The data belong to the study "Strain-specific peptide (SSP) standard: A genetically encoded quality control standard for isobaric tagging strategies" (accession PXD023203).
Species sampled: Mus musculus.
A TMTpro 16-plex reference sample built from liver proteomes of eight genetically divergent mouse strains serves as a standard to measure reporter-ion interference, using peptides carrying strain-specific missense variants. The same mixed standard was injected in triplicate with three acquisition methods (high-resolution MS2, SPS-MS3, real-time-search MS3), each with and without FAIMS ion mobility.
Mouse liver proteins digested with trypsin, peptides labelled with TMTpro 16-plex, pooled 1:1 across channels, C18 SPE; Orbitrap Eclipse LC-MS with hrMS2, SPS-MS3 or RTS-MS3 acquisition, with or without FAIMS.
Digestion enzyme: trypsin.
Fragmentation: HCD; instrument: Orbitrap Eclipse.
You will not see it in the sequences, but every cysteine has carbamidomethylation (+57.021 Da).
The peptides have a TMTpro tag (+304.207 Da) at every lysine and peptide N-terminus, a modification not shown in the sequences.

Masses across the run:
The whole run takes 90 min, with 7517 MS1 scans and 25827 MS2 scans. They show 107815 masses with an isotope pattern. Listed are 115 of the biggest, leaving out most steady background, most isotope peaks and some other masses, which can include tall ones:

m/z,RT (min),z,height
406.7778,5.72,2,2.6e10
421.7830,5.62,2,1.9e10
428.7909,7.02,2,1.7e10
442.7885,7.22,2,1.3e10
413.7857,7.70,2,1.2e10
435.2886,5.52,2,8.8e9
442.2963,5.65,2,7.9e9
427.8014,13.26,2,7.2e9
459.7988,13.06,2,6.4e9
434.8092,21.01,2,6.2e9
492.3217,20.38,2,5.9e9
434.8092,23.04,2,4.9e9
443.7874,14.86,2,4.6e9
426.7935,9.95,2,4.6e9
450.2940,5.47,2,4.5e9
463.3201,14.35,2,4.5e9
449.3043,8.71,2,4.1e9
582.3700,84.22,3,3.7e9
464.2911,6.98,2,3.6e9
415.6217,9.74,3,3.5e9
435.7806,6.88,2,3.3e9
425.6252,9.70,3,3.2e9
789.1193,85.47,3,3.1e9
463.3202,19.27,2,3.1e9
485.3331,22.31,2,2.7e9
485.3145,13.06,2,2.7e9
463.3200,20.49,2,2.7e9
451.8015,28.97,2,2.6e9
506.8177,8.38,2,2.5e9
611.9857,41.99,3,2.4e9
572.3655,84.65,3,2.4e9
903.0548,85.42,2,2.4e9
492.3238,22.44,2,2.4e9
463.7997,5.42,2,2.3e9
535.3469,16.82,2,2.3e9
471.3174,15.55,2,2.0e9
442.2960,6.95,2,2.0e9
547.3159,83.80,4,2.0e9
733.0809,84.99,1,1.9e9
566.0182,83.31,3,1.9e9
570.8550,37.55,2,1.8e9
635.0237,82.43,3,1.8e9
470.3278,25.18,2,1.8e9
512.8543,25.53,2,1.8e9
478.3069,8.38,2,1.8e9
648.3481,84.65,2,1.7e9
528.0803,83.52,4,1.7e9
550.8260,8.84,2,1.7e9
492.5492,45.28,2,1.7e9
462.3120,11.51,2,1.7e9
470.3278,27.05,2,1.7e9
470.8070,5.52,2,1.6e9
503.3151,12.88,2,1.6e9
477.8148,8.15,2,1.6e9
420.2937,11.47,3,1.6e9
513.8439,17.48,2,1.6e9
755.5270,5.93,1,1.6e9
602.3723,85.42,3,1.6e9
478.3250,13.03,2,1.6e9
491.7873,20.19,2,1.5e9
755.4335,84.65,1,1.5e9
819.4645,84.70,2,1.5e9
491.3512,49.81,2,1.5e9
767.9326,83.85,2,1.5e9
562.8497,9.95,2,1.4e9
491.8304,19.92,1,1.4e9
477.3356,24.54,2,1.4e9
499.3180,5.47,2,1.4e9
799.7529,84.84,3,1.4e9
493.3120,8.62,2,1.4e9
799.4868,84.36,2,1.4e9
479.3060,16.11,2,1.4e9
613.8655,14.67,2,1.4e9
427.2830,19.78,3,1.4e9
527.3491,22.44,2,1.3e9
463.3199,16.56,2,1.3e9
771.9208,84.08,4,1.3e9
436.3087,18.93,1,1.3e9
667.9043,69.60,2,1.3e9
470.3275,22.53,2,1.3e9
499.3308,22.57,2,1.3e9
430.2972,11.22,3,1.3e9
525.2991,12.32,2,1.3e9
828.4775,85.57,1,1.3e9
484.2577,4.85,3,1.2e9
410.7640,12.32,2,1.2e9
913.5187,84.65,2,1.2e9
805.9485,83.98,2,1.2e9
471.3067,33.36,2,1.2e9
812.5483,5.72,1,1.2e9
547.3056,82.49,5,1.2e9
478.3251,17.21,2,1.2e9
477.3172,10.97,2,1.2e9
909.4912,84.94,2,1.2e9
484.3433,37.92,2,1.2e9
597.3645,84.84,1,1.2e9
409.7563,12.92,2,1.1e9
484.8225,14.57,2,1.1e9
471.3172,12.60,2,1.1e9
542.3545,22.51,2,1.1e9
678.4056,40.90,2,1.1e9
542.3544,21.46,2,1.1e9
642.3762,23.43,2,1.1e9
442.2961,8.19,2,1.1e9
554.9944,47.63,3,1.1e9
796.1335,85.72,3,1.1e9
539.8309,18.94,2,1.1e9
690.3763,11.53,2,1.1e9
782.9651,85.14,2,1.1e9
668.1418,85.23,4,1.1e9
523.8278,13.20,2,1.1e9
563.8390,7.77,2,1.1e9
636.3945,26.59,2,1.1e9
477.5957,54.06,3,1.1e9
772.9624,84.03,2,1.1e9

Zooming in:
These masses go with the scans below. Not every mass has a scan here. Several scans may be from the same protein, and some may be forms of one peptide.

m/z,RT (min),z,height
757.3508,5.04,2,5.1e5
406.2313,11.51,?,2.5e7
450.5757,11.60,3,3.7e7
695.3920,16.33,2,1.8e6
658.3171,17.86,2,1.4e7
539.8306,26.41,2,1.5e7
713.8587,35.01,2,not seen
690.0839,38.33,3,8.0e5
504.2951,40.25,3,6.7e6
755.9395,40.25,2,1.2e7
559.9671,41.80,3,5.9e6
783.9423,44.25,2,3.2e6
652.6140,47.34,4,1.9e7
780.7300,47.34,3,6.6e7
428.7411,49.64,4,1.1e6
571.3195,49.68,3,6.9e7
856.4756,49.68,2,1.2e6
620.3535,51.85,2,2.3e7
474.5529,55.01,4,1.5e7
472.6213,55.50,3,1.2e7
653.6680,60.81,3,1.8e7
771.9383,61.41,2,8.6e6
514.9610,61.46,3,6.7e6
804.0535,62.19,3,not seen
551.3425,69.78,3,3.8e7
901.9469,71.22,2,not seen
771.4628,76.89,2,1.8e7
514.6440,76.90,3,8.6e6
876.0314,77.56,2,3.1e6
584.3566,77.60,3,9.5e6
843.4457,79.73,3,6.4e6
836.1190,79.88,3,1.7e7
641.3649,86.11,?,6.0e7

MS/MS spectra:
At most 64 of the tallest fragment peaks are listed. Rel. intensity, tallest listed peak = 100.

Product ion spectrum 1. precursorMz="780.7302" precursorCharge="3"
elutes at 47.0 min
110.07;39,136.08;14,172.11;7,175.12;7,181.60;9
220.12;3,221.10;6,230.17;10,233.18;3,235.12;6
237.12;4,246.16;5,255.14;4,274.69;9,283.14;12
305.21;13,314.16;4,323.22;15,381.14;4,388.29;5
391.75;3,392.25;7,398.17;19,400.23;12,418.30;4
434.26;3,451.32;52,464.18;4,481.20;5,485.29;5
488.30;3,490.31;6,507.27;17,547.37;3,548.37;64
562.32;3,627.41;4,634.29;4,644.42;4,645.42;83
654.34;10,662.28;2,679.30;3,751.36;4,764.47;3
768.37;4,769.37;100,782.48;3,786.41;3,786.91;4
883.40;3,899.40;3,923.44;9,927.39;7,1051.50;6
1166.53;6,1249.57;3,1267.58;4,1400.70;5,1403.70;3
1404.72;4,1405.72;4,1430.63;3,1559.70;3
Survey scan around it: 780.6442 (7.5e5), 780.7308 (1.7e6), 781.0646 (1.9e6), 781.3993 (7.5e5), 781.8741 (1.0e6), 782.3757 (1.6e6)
Fragment annotation:
imm. H 110.07
imm. Y 136.08
HP internal 235.12
y_2^2 274.69
PGQ internal 283.14
intact tag 305.21
y_3^2 323.22
y_4^2 391.75
b_1 392.25
DPGQ internal 398.17
y_1 451.32
b_2 507.27
y_2 548.37
y_3-H2O 627.41
y_3 645.42
b_3 654.34
PGQDTY internal 662.28
b_4-H2O 751.36
y_4-H2O 764.47
b_4 769.37
y_4 782.48
y_11^2 786.41
y_11^2+i 786.91
b_6 923.44
b_7 1051.50
b_8 1166.53
b_9-H2O 1249.57
b_9 1267.58
y_9-NH3 1400.70
b_10 1430.63
Peptide candidates:
  SDFDPGQDTYQHPPK (confidence 0.99)
Protein: Aconitate hydratase, mitochondrial (Aco2, Q99KI0)

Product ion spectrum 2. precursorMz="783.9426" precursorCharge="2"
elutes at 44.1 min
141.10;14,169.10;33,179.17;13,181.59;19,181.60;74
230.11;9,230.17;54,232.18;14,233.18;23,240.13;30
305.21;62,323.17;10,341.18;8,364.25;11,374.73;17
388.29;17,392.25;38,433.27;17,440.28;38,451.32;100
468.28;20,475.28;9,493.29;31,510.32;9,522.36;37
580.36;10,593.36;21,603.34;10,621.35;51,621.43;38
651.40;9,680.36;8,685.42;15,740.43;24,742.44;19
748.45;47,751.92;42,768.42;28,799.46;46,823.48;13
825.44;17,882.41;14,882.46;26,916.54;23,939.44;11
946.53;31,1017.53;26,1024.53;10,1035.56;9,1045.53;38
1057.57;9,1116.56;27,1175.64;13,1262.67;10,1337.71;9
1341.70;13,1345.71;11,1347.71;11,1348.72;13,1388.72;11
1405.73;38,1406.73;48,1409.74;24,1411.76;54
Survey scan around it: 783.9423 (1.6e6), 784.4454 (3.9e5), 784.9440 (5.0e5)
Fragment annotation:
intact tag 305.21
a_1 364.25
b_1 392.25
y_1 451.32
b_2-H2O 475.28
b_2 493.29
y_2 522.36
a_3 593.36
b_3-H2O 603.34
b_3 621.35
y_3 685.42
a_4 740.43
y_4 742.44
b_4 768.42
y_5 799.46
b_5 825.44
b_6 882.46
y_6 946.53
a_7 1017.53
b_7 1045.53
y_7-NH3 1057.57
b_8 1116.56
y_8 1175.64
Peptide candidates:
  STQFGGYAK (confidence 0.99)
Protein: Heme-binding protein 1 (Hebp1, Q9R257)

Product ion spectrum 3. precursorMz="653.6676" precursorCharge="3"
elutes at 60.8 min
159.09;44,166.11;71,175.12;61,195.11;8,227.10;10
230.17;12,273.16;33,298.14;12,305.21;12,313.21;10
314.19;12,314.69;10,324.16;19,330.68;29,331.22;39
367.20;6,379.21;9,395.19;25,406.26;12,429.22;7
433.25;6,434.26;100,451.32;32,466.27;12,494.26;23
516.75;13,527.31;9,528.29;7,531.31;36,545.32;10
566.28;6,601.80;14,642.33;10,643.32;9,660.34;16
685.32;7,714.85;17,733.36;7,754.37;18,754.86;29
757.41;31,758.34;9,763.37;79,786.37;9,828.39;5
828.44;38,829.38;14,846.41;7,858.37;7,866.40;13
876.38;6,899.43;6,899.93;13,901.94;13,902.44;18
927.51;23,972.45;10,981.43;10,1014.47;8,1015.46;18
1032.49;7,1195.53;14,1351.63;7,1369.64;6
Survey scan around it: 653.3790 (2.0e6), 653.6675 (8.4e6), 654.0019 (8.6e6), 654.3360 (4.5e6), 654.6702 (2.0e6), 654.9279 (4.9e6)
Fragment annotation:
imm. W 159.09
y_2^2 166.11
y_1 175.12
PP internal 195.11
PE internal 227.10
y_4^2 273.16
PEA internal 298.14
intact tag 305.21
y_2-H2O 313.21
y_2-NH3 314.19
PPE internal 324.16
y_5^2 330.68
y_2 331.22
PPEA internal 395.19
a_1 406.26
y_3-NH3 429.22
b_1 434.26
PPEAV internal 494.26
y_8^2 516.75
y_4-H2O 527.31
y_4-NH3 528.29
b_2 531.31
y_4 545.32
y_9^2 566.28
y_10^2 601.80
y_5-H2O 642.33
y_5-NH3 643.32
y_5 660.34
y_12^2 714.85
y_13-H2O^2 754.37
y_13-NH3^2 754.86
b_4 757.41
y_6-NH3 758.34
y_13^2 763.37
y_7-H2O 828.39
b_5 828.44
y_7-NH3 829.38
y_7 846.41
b_6 927.51
y_8-H2O 1014.47
y_8-NH3 1015.46
y_8 1032.49
Peptide candidates:
  EPPEAVWADDVDRR (confidence 0.99)
Protein: Pyruvate kinase PKLR (Pklr, P53657)

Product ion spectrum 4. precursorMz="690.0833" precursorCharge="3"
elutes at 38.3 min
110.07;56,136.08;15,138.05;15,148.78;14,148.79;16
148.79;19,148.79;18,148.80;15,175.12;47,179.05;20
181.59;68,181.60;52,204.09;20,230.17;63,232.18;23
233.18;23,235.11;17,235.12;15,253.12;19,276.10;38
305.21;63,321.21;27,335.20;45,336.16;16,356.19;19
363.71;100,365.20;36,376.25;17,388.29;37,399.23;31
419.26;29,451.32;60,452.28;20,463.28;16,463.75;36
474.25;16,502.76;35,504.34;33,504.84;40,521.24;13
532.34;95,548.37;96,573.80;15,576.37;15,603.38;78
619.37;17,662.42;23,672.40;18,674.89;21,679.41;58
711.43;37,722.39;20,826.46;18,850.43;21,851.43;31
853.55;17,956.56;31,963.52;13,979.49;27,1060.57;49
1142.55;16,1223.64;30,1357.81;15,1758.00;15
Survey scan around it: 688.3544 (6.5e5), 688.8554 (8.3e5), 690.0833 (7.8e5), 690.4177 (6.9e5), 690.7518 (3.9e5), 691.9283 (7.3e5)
Fragment annotation:
imm. H 110.07
imm. Y 136.08
intact tag 305.21
y_1 451.32
b_2 463.28
b_4^2 504.84
y_2 548.37
b_3 576.37
b_7^2 679.41
y_3 711.43
y_4 826.46
y_5 963.52
y_6 1060.57
b_7 1357.81
Peptide candidates:
  GTLKPHDYPK (confidence 0.99)
Protein: Phytanoyl-CoA dioxygenase, peroxisomal (Phyh, O35386)

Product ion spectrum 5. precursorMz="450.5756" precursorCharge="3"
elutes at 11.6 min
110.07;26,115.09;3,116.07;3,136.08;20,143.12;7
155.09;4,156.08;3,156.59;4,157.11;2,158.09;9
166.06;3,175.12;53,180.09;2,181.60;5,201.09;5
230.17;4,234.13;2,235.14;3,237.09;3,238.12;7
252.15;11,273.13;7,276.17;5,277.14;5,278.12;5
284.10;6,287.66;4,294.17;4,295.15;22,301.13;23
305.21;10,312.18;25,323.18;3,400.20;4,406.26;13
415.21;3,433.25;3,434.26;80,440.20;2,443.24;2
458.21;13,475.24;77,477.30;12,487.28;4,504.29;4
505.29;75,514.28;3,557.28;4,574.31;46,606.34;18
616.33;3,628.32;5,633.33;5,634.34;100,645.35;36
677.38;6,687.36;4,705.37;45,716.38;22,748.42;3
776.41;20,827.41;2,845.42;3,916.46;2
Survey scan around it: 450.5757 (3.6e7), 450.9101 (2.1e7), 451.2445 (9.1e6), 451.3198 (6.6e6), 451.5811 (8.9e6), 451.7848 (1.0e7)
Fragment annotation:
imm. H 110.07
imm. Y 136.08
y_2^2 156.59
y_1-H2O 157.11
y_1-NH3 158.09
y_1 175.12
AE internal 201.09
y_3^2 238.12
YH-CO internal 273.13
y_4^2 287.66
y_2-H2O 294.17
y_2-NH3 295.15
YH internal 301.13
intact tag 305.21
y_2 312.18
y_5^2 323.18
VYH internal 400.20
a_1 406.26
b_1 434.26
y_3-NH3 458.21
y_3 475.24
a_2 477.30
b_2-H2O 487.28
b_2 505.29
y_4-NH3 557.28
y_4 574.31
a_3 606.34
b_3-H2O 616.33
y_5-NH3 628.32
b_3 634.34
y_5 645.35
a_4 677.38
b_4-H2O 687.36
b_4 705.37
y_6 716.38
a_5 748.42
b_5 776.41
y_7-H2O 827.41
y_7 845.42
y_8 916.46
Peptide candidates:
  EAEAAVYHR (confidence 0.99)
Protein: Pyruvate kinase PKLR (Pklr, P53657)

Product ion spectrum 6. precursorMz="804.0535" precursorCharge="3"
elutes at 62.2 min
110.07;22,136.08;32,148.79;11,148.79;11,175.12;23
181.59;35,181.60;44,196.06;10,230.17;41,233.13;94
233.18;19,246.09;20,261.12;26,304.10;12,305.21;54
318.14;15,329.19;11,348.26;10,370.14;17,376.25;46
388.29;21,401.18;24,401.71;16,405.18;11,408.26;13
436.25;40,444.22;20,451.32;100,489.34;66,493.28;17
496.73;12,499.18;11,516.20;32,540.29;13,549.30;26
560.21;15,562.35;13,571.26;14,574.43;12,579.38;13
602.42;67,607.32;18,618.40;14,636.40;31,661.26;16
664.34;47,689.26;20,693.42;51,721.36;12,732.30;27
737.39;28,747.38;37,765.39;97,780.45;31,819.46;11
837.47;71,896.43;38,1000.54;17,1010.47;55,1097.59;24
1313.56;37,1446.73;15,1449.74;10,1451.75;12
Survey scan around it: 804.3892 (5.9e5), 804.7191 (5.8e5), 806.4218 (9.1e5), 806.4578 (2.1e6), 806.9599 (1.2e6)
Fragment annotation:
imm. Y 136.08
PY-CO internal 233.13
MN internal 246.09
PY internal 261.12
MGD internal 304.10
intact tag 305.21
PYG internal 318.14
PYGS internal 405.18
a_1 408.26
b_1 436.25
y_1 451.32
b_2 493.28
y_8-H2O^2 540.29
y_8^2 549.30
y_2-NH3 562.35
y_2 579.38
b_4 607.32
y_3 636.40
b_5 664.34
y_4 693.42
a_6 737.39
b_6-H2O 747.38
b_6 765.39
y_5 780.45
y_6-H2O 819.46
y_6 837.47
b_7 896.43
y_7 1000.54
b_8 1010.47
y_8 1097.59
b_11 1313.56
Peptide candidates:
  MGGGGTMNMGDPYGSGGQK (confidence 0.99)
Protein: Splicing factor, proline- and glutamine-rich (Sfpq, Q8VIJ6)

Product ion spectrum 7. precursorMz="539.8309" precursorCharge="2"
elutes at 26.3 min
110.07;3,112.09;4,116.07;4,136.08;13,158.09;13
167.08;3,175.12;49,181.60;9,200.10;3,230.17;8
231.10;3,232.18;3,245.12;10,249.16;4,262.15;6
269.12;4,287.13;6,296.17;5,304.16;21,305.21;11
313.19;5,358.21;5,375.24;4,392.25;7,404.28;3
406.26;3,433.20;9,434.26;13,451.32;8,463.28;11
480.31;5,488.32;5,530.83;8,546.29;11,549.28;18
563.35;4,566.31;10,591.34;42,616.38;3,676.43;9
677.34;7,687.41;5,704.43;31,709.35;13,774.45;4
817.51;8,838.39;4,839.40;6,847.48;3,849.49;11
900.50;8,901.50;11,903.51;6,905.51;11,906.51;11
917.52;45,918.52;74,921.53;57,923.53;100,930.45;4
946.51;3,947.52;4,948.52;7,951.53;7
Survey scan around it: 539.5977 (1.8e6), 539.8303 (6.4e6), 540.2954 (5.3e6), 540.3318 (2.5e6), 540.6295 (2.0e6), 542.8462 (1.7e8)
Fragment annotation:
imm. R-NH3 112.09
y_1-NH3 158.09
y_1 175.12
y_2-NH3 245.12
y_2 262.15
intact tag 305.21
AQL internal 313.19
y_3-NH3 358.21
y_3 375.24
b_1 392.25
b_2 463.28
y_4 488.32
precursor-H2O^2 530.83
a_3 563.35
b_3 591.34
y_5 616.38
a_4 676.43
y_6 687.41
b_4 704.43
b_5 817.51
Peptide candidates:
  SAQLLSR (confidence 0.99)
Protein: Pyruvate kinase PKLR (Pklr, P53657) (or a close relative)

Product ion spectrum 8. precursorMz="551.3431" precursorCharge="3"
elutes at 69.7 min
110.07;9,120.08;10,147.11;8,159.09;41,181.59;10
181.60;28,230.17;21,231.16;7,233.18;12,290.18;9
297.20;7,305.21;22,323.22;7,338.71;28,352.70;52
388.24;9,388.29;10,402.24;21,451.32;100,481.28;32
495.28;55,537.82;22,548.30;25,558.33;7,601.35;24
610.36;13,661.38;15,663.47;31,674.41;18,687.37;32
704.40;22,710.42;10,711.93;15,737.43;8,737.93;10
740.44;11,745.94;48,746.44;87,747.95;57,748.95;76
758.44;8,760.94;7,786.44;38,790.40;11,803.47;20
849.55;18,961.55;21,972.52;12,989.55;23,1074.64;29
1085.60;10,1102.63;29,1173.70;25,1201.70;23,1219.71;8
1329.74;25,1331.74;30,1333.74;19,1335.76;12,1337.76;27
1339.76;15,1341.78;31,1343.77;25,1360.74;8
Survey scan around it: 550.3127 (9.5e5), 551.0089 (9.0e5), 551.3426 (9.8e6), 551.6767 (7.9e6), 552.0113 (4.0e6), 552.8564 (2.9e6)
Fragment annotation:
imm. W 159.09
b_1^2 231.16
intact tag 305.21
b_3^2 352.70
b_4^2 402.24
y_1 451.32
b_5^2 495.28
b_2-NH3 558.33
b_7^2 601.35
y_3 663.47
b_3-NH3 687.37
b_3 704.40
b_4-NH3 786.44
b_4 803.47
y_4 849.55
a_5 961.55
b_5-NH3 972.52
b_5 989.55
a_6 1074.64
b_6-NH3 1085.60
b_6 1102.63
y_7-H2O 1173.70
b_7 1201.70
Peptide candidates:
  RNEVWLVK (confidence 0.99)
Protein: Heme-binding protein 1 (Hebp1, Q9R257)

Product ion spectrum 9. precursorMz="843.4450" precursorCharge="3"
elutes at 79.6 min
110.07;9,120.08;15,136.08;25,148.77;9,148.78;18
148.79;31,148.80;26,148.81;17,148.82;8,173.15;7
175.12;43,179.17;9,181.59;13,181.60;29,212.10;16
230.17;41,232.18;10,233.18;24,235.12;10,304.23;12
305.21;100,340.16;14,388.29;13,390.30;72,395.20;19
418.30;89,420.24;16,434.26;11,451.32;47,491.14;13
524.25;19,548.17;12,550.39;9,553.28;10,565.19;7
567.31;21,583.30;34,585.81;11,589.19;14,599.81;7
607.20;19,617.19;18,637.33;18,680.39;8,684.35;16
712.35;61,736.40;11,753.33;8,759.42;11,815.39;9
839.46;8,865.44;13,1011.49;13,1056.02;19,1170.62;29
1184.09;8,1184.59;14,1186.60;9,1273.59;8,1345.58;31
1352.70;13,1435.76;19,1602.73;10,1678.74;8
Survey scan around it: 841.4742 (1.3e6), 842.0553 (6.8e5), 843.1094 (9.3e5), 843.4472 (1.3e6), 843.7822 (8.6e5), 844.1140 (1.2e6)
Fragment annotation: none made
Peptide candidates: no confident match

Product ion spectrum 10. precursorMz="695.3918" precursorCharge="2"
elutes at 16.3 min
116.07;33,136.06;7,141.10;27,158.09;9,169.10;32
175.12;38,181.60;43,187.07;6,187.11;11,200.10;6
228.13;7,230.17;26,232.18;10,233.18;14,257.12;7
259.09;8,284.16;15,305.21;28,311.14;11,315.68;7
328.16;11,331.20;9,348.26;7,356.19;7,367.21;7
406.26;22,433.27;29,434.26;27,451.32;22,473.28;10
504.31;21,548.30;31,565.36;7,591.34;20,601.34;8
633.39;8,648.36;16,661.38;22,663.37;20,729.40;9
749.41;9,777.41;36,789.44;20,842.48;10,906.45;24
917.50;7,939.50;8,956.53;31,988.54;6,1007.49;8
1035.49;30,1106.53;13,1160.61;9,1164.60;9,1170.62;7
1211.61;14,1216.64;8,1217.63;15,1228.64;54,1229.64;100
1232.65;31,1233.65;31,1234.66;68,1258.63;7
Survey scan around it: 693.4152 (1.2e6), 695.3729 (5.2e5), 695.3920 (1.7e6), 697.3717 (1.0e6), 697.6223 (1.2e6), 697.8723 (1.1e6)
Fragment annotation:
y_1-NH3 158.09
y_1 175.12
intact tag 305.21
QQA internal 328.16
NLQ internal 356.19
a_1 406.26
b_1 434.26
y_4 473.28
b_2 548.30
y_5 601.34
a_3 633.39
b_3 661.38
y_6 729.40
b_4 789.44
y_7 842.48
b_5 917.50
y_8-NH3 939.50
y_8 956.53
b_6 988.54
Peptide candidates:
  ENLQQAQVR (confidence 0.99)
Protein: Immunity-related GTPase family M protein 3 (Igtp, Q9DCE9)

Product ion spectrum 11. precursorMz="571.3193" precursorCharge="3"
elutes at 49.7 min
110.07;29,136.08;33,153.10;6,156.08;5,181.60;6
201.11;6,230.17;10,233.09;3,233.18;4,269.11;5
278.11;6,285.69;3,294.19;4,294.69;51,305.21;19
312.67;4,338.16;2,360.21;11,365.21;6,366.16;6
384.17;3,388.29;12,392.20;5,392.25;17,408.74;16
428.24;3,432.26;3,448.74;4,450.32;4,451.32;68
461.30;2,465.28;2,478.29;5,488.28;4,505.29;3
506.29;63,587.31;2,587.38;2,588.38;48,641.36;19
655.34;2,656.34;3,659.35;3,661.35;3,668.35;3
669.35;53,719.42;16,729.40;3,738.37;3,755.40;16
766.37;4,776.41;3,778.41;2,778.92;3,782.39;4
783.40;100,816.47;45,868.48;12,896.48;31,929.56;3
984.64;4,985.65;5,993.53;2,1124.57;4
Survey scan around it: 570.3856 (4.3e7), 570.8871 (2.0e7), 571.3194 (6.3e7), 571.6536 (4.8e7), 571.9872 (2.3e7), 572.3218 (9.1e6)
Fragment annotation:
imm. H 110.07
imm. Y 136.08
MH internal 269.11
NY internal 278.11
y_2^2 294.69
intact tag 305.21
y_3^2 360.21
PMH internal 366.16
b_1 392.25
y_4^2 408.74
y_1 451.32
y_5^2 465.28
a_2 478.29
b_2-H2O 488.28
b_2 506.29
y_2 588.38
a_3 641.36
b_3 669.35
y_3 719.42
a_4 755.40
b_4-NH3 766.37
b_4 783.40
y_4 816.47
a_5 868.48
b_5 896.48
y_5 929.56
b_6 993.53
b_7 1124.57
Peptide candidates:
  SNYNLPMHK (confidence 0.99)
Protein: Large ribosomal subunit protein uL4 (Rpl4, Q9D8E6)

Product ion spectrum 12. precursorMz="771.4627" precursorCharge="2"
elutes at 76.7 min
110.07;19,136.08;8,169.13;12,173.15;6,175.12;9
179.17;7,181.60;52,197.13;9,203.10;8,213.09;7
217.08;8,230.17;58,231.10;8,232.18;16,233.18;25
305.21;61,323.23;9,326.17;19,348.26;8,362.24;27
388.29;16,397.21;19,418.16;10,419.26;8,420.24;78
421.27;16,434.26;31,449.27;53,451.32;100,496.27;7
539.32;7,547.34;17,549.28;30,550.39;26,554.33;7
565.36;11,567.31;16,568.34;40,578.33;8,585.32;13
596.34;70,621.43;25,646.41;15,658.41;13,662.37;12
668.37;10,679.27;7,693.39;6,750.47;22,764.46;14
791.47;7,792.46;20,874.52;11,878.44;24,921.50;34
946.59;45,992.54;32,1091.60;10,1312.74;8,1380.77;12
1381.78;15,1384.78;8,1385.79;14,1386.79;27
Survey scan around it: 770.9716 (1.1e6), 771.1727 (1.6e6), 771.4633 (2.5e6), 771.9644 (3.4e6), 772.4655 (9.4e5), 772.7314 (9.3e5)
Fragment annotation:
PV-CO internal 169.13
PV internal 197.13
intact tag 305.21
PVE internal 326.17
b_1 362.24
PVEA internal 397.21
a_2 421.27
b_2 449.27
y_1 451.32
PVEAV internal 496.27
y_2 550.39
a_3 568.34
b_3-H2O 578.33
b_3 596.34
y_3 621.43
b_4 693.39
y_4 750.47
a_5 764.46
b_5 792.46
b_6 921.50
y_6 946.59
b_7 992.54
b_8 1091.60
Peptide candidates:
  GSFPVEAVK (confidence 0.99)
Protein: Pyruvate kinase PKLR (Pklr, P53657)

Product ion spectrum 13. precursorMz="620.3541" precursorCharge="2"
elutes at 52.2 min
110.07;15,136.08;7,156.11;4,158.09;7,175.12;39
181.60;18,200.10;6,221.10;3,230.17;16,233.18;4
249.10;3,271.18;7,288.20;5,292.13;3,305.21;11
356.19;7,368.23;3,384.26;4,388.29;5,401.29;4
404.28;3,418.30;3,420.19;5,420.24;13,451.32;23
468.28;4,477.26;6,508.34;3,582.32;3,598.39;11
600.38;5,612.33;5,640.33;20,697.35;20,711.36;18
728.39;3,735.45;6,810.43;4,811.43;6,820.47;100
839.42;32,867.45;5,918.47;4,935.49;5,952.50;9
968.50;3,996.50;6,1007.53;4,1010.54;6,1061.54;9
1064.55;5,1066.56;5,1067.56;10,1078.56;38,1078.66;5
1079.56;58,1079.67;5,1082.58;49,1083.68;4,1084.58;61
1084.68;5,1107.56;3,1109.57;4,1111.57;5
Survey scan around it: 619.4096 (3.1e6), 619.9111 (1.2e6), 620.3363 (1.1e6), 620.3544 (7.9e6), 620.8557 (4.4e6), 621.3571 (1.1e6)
Fragment annotation:
imm. Y 136.08
y_1-NH3 158.09
y_1 175.12
y_2-NH3 271.18
y_2 288.20
GYA internal 292.13
intact tag 305.21
y_3-NH3 384.26
y_3 401.29
GYAQ internal 420.19
b_1 420.24
b_2 477.26
y_5 600.38
a_3 612.33
b_3 640.33
b_4 711.36
a_5 811.43
y_7 820.47
b_5 839.42
b_6 952.50
Peptide candidates:
  DGYAQILR (confidence 0.99)
Protein: Aconitate hydratase, mitochondrial (Aco2, Q99KI0)

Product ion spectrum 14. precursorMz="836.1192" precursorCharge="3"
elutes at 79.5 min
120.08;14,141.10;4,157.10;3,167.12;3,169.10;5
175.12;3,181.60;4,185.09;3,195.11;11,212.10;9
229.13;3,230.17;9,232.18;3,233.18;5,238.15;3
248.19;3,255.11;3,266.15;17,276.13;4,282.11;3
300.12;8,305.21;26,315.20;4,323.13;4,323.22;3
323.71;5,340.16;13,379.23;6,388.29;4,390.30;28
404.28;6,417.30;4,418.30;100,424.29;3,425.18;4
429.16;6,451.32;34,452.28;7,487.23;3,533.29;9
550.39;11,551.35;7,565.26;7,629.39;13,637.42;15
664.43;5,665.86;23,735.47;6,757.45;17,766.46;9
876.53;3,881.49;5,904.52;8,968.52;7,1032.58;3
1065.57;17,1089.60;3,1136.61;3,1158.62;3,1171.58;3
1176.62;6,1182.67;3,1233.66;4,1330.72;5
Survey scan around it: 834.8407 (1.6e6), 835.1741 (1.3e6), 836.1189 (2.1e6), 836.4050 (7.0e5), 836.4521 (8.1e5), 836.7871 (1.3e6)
Fragment annotation:
imm. F 120.08
PA-CO internal 141.10
SP-CO internal 157.10
PP-CO internal 167.12
PA internal 169.10
SP internal 185.09
PP internal 195.11
PN internal 212.10
PPA internal 266.15
QF internal 276.13
PSD-H2O internal 282.11
PSD internal 300.12
intact tag 305.21
PNQ internal 340.16
a_1 390.30
b_1 418.30
PSDE internal 429.16
y_1 451.32
PNQF internal 487.23
y_7^2 533.29
y_2 550.39
PPAPSD internal 565.26
b_3 629.39
y_3 637.42
y_10^2 665.86
b_4 757.45
y_4 766.46
a_5 876.53
y_5 881.49
b_5 904.52
y_6 968.52
b_6 1032.58
y_7 1065.57
b_7 1089.60
y_8 1136.61
b_8-H2O 1158.62
b_8 1176.62
y_9 1233.66
y_10 1330.72
Peptide candidates:
  IPNQFQGSPPAPSDESVK (confidence 0.99)
Protein: Heme-binding protein 1 (Hebp1, Q9R257)

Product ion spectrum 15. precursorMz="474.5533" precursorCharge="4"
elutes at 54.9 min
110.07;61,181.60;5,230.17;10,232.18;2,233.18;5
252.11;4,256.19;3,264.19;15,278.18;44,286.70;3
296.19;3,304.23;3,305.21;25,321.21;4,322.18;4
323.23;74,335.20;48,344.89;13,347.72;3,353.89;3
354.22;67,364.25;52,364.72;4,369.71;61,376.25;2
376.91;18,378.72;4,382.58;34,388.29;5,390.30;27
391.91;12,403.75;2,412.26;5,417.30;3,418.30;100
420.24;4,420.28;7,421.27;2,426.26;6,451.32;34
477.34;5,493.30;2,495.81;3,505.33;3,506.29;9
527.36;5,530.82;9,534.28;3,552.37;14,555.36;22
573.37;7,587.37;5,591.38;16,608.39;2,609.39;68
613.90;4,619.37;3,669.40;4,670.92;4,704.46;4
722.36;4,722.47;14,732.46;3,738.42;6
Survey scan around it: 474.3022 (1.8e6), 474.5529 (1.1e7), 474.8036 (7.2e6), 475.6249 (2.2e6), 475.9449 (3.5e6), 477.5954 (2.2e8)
Fragment annotation: none made
Peptide candidates: no confident match

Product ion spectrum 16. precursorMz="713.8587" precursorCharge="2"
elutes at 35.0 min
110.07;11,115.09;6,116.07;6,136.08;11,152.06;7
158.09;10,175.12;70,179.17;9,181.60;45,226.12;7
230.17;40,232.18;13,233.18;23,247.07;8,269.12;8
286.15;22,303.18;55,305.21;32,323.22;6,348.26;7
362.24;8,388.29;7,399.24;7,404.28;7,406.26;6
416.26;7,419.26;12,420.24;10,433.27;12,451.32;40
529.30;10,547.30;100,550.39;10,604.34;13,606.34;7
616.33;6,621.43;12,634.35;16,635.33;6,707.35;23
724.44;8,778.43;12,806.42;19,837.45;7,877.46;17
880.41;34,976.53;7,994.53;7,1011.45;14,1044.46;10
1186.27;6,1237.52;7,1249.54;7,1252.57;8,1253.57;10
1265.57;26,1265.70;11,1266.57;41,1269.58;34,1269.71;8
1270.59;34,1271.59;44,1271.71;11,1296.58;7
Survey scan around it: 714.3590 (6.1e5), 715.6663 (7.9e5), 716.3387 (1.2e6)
Fragment annotation:
y_1-NH3 158.09
y_1 175.12
y_2-NH3 286.15
y_2 303.18
intact tag 305.21
b_1 362.24
y_3-NH3 399.24
y_3 416.26
b_2 419.26
y_4 547.30
b_4-H2O 616.33
b_4 634.35
b_6 880.41
b_7 1011.45
Peptide candidates:
  GGSQMDMLQR (confidence 0.99)
Protein: Utrophin (Utrn, E9Q6R7)

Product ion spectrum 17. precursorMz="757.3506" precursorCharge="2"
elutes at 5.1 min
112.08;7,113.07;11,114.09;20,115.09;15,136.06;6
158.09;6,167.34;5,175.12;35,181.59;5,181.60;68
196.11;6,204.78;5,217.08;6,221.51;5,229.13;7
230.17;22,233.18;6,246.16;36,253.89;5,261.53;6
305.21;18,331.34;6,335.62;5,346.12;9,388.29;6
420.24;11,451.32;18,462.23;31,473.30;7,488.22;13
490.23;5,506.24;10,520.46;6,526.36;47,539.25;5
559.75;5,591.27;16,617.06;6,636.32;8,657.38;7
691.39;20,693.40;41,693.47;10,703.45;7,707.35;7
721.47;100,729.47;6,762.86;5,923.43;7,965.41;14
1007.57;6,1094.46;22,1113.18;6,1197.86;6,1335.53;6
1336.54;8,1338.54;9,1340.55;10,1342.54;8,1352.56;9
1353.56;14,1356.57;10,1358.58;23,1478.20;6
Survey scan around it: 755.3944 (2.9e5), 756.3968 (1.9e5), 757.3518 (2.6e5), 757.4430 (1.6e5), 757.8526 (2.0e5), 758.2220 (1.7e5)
Fragment annotation:
y_1-NH3 158.09
y_1 175.12
y_2-NH3 229.13
y_2 246.16
intact tag 305.21
SEE internal 346.12
b_1 420.24
y_4 462.23
y_5 591.27
b_3 636.32
b_4 707.35
b_6 923.43
y_9 965.41
y_10 1094.46
Peptide candidates:
  DESASEESEAR (confidence 0.99)
Protein: Vasodilator-stimulated phosphoprotein (Vasp, P70460)

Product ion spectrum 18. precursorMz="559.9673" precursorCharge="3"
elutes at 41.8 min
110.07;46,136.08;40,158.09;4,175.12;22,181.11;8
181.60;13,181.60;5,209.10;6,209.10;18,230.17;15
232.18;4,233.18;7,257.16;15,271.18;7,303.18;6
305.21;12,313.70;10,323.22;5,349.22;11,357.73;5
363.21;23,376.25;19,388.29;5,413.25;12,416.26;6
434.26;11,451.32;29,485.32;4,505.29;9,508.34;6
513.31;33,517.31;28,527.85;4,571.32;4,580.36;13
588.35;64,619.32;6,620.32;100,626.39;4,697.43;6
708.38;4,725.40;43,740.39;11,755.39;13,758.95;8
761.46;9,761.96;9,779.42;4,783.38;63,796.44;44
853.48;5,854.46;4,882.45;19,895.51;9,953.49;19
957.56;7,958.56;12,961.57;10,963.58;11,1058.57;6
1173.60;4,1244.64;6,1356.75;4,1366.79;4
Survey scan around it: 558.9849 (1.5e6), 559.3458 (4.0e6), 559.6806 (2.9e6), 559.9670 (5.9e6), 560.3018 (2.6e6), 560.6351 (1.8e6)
Fragment annotation:
imm. H 110.07
imm. Y 136.08
y_1-NH3 158.09
y_1 175.12
AH-CO internal 181.11
AH internal 209.10
y_2-NH3 271.18
intact tag 305.21
y_6^2 363.21
y_3 416.26
b_1 434.26
b_2 505.29
y_4 517.31
y_5-NH3 571.32
y_5 588.35
b_3 620.32
y_6-NH3 708.38
y_6 725.40
a_4 755.39
y_7-NH3 779.42
b_4 783.38
y_7 796.44
a_5 854.46
b_5 882.45
y_8 895.51
b_6 953.49
y_9 1058.57
y_10 1173.60
y_11 1244.64
Peptide candidates:
  EADYVAHATQLR (confidence 0.99)
Protein: Heme-binding protein 1 (Hebp1, Q9R257)

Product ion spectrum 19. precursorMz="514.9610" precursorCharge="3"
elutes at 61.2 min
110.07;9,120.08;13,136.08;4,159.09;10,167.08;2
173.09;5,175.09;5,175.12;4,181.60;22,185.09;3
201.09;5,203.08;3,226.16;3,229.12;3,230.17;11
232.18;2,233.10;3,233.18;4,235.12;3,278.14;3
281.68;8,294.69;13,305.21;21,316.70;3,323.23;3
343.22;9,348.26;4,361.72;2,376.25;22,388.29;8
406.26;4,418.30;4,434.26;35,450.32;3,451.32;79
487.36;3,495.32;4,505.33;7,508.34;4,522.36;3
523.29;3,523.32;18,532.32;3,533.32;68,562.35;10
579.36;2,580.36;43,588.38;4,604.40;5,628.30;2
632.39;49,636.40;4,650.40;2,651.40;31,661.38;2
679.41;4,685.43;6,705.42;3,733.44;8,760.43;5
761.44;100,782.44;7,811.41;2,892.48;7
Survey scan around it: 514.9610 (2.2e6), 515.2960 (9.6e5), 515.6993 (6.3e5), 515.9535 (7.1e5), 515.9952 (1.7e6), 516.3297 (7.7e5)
Fragment annotation:
AE-CO internal 173.09
MA-CO internal 175.09
AE internal 201.09
MA internal 203.08
y_1^2 226.16
VE internal 229.12
y_2-H2O^2 281.68
intact tag 305.21
a_1 406.26
b_1 434.26
y_1 451.32
a_2 505.33
b_2 533.32
y_2-H2O 562.35
y_2 580.36
a_3 604.40
b_3 632.39
y_3 651.40
a_4 733.44
b_4 761.44
y_4 782.44
b_5 892.48
Peptide candidates:
  EVVEMAEK (confidence 0.99)
Protein: Phytanoyl-CoA dioxygenase, peroxisomal (Phyh, O35386)

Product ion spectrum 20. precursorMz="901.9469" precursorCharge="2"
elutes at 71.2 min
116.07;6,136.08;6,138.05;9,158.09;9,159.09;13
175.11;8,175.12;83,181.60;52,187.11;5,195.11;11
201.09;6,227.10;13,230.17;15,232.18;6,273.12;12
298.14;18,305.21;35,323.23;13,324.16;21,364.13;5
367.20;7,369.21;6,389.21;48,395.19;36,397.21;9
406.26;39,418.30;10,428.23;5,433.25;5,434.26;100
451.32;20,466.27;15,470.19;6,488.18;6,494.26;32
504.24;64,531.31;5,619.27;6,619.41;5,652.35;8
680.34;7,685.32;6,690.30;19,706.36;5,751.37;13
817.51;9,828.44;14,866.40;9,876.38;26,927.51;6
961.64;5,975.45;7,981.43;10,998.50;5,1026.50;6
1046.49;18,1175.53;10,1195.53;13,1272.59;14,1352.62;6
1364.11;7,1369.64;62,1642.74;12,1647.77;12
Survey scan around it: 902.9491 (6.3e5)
Against scan 3, the neutral mass is about 156.10 Da lighter. Shared peaks include scan 3's b_1, b_2, b_5, b_6 and y_1. Shifted by that mass, divided by the ion's charge: scan 3's y_4 to 389.21 (y_3 here), y_5 to 504.24 (y_4 here), y_7 to 690.30 (y_6 here), y_8 to 876.38 (y_7 here), y_13^2 to 685.32 (y_12^2 here).
Fragment annotation:
y_1-NH3 158.09
imm. W 159.09
y_1 175.12
PP internal 195.11
EA internal 201.09
PE internal 227.10
y_2-NH3 273.12
PEA internal 298.14
intact tag 305.21
PPE internal 324.16
y_3 389.21
PPEA internal 395.19
PEAV internal 397.21
a_1 406.26
AVWA internal 428.23
b_1 434.26
WADD internal 488.18
PPEAV internal 494.26
y_4 504.24
b_2 531.31
y_5 619.27
PPEAVW internal 680.34
y_12^2 685.32
y_6 690.30
b_5 828.44
y_7 876.38
b_6 927.51
y_8 975.45
y_9 1046.49
y_10 1175.53
y_11 1272.59
y_12-NH3 1352.62
y_12 1369.64
Peptide candidates:
  EPPEAVWADDVDR (confidence 0.99)
Protein: Pyruvate kinase PKLR (Pklr, P53657)

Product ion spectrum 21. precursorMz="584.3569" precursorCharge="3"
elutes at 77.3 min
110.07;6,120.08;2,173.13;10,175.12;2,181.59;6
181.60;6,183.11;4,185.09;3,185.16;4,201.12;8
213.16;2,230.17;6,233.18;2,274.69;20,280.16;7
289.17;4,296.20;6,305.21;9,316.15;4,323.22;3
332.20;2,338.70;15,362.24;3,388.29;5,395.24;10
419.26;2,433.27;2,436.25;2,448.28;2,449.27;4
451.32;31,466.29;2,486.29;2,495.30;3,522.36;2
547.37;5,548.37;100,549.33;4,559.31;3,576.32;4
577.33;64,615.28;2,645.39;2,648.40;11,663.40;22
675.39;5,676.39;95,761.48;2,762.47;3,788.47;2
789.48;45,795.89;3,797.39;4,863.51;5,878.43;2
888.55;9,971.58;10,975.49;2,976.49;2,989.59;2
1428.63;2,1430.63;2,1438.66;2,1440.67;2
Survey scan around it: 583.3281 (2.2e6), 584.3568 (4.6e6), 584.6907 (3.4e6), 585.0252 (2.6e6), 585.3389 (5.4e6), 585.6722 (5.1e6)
Fragment annotation:
VT-CO internal 173.13
VT-H2O internal 183.11
VL-CO internal 185.16
VT internal 201.12
VL internal 213.16
y_2^2 274.69
intact tag 305.21
TVD internal 316.15
y_3^2 332.20
b_1 362.24
b_2 449.27
y_1 451.32
y_2 548.37
a_3 549.33
b_3-H2O 559.31
b_3 577.33
y_3-H2O 645.39
a_4 648.40
y_3 663.40
b_4 676.39
a_5 761.48
y_4 762.47
b_5 789.48
y_5 863.51
b_6 888.55
b_7-H2O 971.58
b_7 989.59
Peptide candidates:
  GSQVLVTVDPK (confidence 0.99)
Protein: Pyruvate kinase PKLR (Pklr, P53657)

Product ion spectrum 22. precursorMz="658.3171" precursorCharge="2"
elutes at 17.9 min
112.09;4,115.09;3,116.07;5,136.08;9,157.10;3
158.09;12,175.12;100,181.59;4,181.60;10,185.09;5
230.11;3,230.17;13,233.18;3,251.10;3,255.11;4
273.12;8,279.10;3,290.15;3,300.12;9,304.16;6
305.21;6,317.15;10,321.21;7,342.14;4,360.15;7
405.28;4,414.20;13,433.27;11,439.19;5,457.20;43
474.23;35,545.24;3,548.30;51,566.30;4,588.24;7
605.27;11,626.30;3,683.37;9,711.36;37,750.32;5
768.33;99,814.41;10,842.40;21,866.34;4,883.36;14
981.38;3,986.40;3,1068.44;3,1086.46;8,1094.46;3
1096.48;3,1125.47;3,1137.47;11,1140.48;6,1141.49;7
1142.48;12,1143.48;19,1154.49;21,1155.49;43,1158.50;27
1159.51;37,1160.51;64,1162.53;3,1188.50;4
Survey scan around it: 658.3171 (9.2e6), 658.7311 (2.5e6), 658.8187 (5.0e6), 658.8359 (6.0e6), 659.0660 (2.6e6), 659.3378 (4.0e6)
Fragment annotation:
imm. R-NH3 112.09
imm. Y 136.08
PS-CO internal 157.10
y_1-NH3 158.09
y_1 175.12
PS internal 185.09
DY-CO internal 251.10
y_2-NH3 273.12
DY internal 279.10
y_2 290.15
PSD internal 300.12
intact tag 305.21
y_3-NH3 360.15
a_1 405.28
b_1 433.27
y_4-NH3 457.20
y_4 474.23
b_2 548.30
y_5-NH3 588.24
y_5 605.27
a_3 683.37
b_3 711.36
y_6-H2O 750.32
y_6 768.33
a_4 814.41
b_4 842.40
y_7-NH3 866.34
y_7 883.36
Peptide candidates:
  QDYMPSDR (confidence 0.99)
Protein: Phytanoyl-CoA dioxygenase, peroxisomal (Phyh, O35386)

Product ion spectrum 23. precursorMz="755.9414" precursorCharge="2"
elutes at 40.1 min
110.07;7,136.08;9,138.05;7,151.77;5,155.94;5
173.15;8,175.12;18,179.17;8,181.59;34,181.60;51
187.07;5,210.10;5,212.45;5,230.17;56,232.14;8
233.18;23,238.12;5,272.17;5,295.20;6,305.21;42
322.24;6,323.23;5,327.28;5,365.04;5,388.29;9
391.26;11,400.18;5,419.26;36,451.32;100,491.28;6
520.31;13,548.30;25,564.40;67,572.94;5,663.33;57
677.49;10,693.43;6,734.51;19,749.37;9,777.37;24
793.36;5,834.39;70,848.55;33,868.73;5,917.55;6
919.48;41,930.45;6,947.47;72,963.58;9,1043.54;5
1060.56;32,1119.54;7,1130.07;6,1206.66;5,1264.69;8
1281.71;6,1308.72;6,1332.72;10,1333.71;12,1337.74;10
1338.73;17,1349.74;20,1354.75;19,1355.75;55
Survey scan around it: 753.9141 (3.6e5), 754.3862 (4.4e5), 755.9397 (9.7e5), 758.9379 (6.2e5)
Fragment annotation:
intact tag 305.21
a_1 391.26
DNGI internal 400.18
b_1 419.26
y_1 451.32
a_2 520.31
b_2 548.30
y_2 564.40
b_3 663.33
y_3 677.49
y_4 734.51
a_4 749.37
b_4 777.37
b_5 834.39
y_5 848.55
a_6 919.48
b_6-NH3 930.45
b_6 947.47
y_6 963.58
b_7-NH3 1043.54
b_7 1060.56
Peptide candidates:
  NEDNGIIK (confidence 0.99)
Protein: Large ribosomal subunit protein uL4 (Rpl4, Q9D8E6)

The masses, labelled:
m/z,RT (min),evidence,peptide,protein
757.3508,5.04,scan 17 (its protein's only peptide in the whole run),DESASEESEAR,Vasp (rests on one peptide)
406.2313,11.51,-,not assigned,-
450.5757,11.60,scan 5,EAEAAVYHR,Pklr
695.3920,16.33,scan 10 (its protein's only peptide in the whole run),ENLQQAQVR,Igtp (rests on one peptide)
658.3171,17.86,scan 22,QDYMPSDR,Phyh
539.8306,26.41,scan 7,SAQLLSR,Pklr (or a close relative)
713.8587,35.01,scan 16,GGSQMDMLQR,Utrn
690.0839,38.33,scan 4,GTLKPHDYPK,Phyh
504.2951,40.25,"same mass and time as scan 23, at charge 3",NEDNGIIK,Rpl4
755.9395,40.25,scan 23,NEDNGIIK,Rpl4
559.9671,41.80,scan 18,EADYVAHATQLR,Hebp1
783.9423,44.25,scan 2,STQFGGYAK,Hebp1
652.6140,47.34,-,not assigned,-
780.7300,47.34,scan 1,SDFDPGQDTYQHPPK,Aco2
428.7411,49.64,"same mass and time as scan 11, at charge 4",SNYNLPMHK,Rpl4
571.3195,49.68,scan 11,SNYNLPMHK,Rpl4
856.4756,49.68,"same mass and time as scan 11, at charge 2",SNYNLPMHK,Rpl4
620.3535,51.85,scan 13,DGYAQILR,Aco2
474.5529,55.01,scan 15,not assigned,-
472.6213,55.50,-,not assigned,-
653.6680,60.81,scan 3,EPPEAVWADDVDRR,Pklr
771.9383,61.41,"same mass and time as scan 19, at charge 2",EVVEMAEK,Phyh
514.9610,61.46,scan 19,EVVEMAEK,Phyh
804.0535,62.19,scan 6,MGGGGTMNMGDPYGSGGQK,Sfpq
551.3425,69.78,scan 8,RNEVWLVK,Hebp1
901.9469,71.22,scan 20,EPPEAVWADDVDR,Pklr
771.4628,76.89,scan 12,GSFPVEAVK,Pklr
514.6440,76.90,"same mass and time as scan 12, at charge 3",GSFPVEAVK,Pklr
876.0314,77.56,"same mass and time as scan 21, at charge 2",GSQVLVTVDPK,Pklr
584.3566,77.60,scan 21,GSQVLVTVDPK,Pklr
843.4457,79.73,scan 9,not assigned,-
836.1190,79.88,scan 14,IPNQFQGSPPAPSDESVK,Hebp1
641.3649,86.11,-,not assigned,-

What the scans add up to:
- Scans 1 and 13: 2 peptides of Aconitate hydratase, mitochondrial (Aco2, Q99KI0). These scans cover residues 430-437 and 535-549 of its 780 residues.
- Scans 2, 8, 14 and 18: 4 peptides of Heme-binding protein 1 (Hebp1, Q9R257). These scans cover residues 104-121, 132-152 and 182-189 of its 190 residues.
- Scans 3, 5, 7, 12, 20 and 21: 6 peptides of Pyruvate kinase PKLR (Pklr, P53657). These scans cover residues 180-190, 411-419, 427-435, 480-486 and 519-532 of its 574 residues. 1 of the peptides could also come from a close relative.
- Scans 4, 19 and 22: 3 peptides of Phytanoyl-CoA dioxygenase, peroxisomal (Phyh, O35386). These scans cover residues 109-116, 215-224 and 303-310 of its 338 residues.
- Scans 11 and 23: 2 peptides of Large ribosomal subunit protein uL4 (Rpl4, Q9D8E6). These scans cover residues 212-219 and 275-283 of its 419 residues.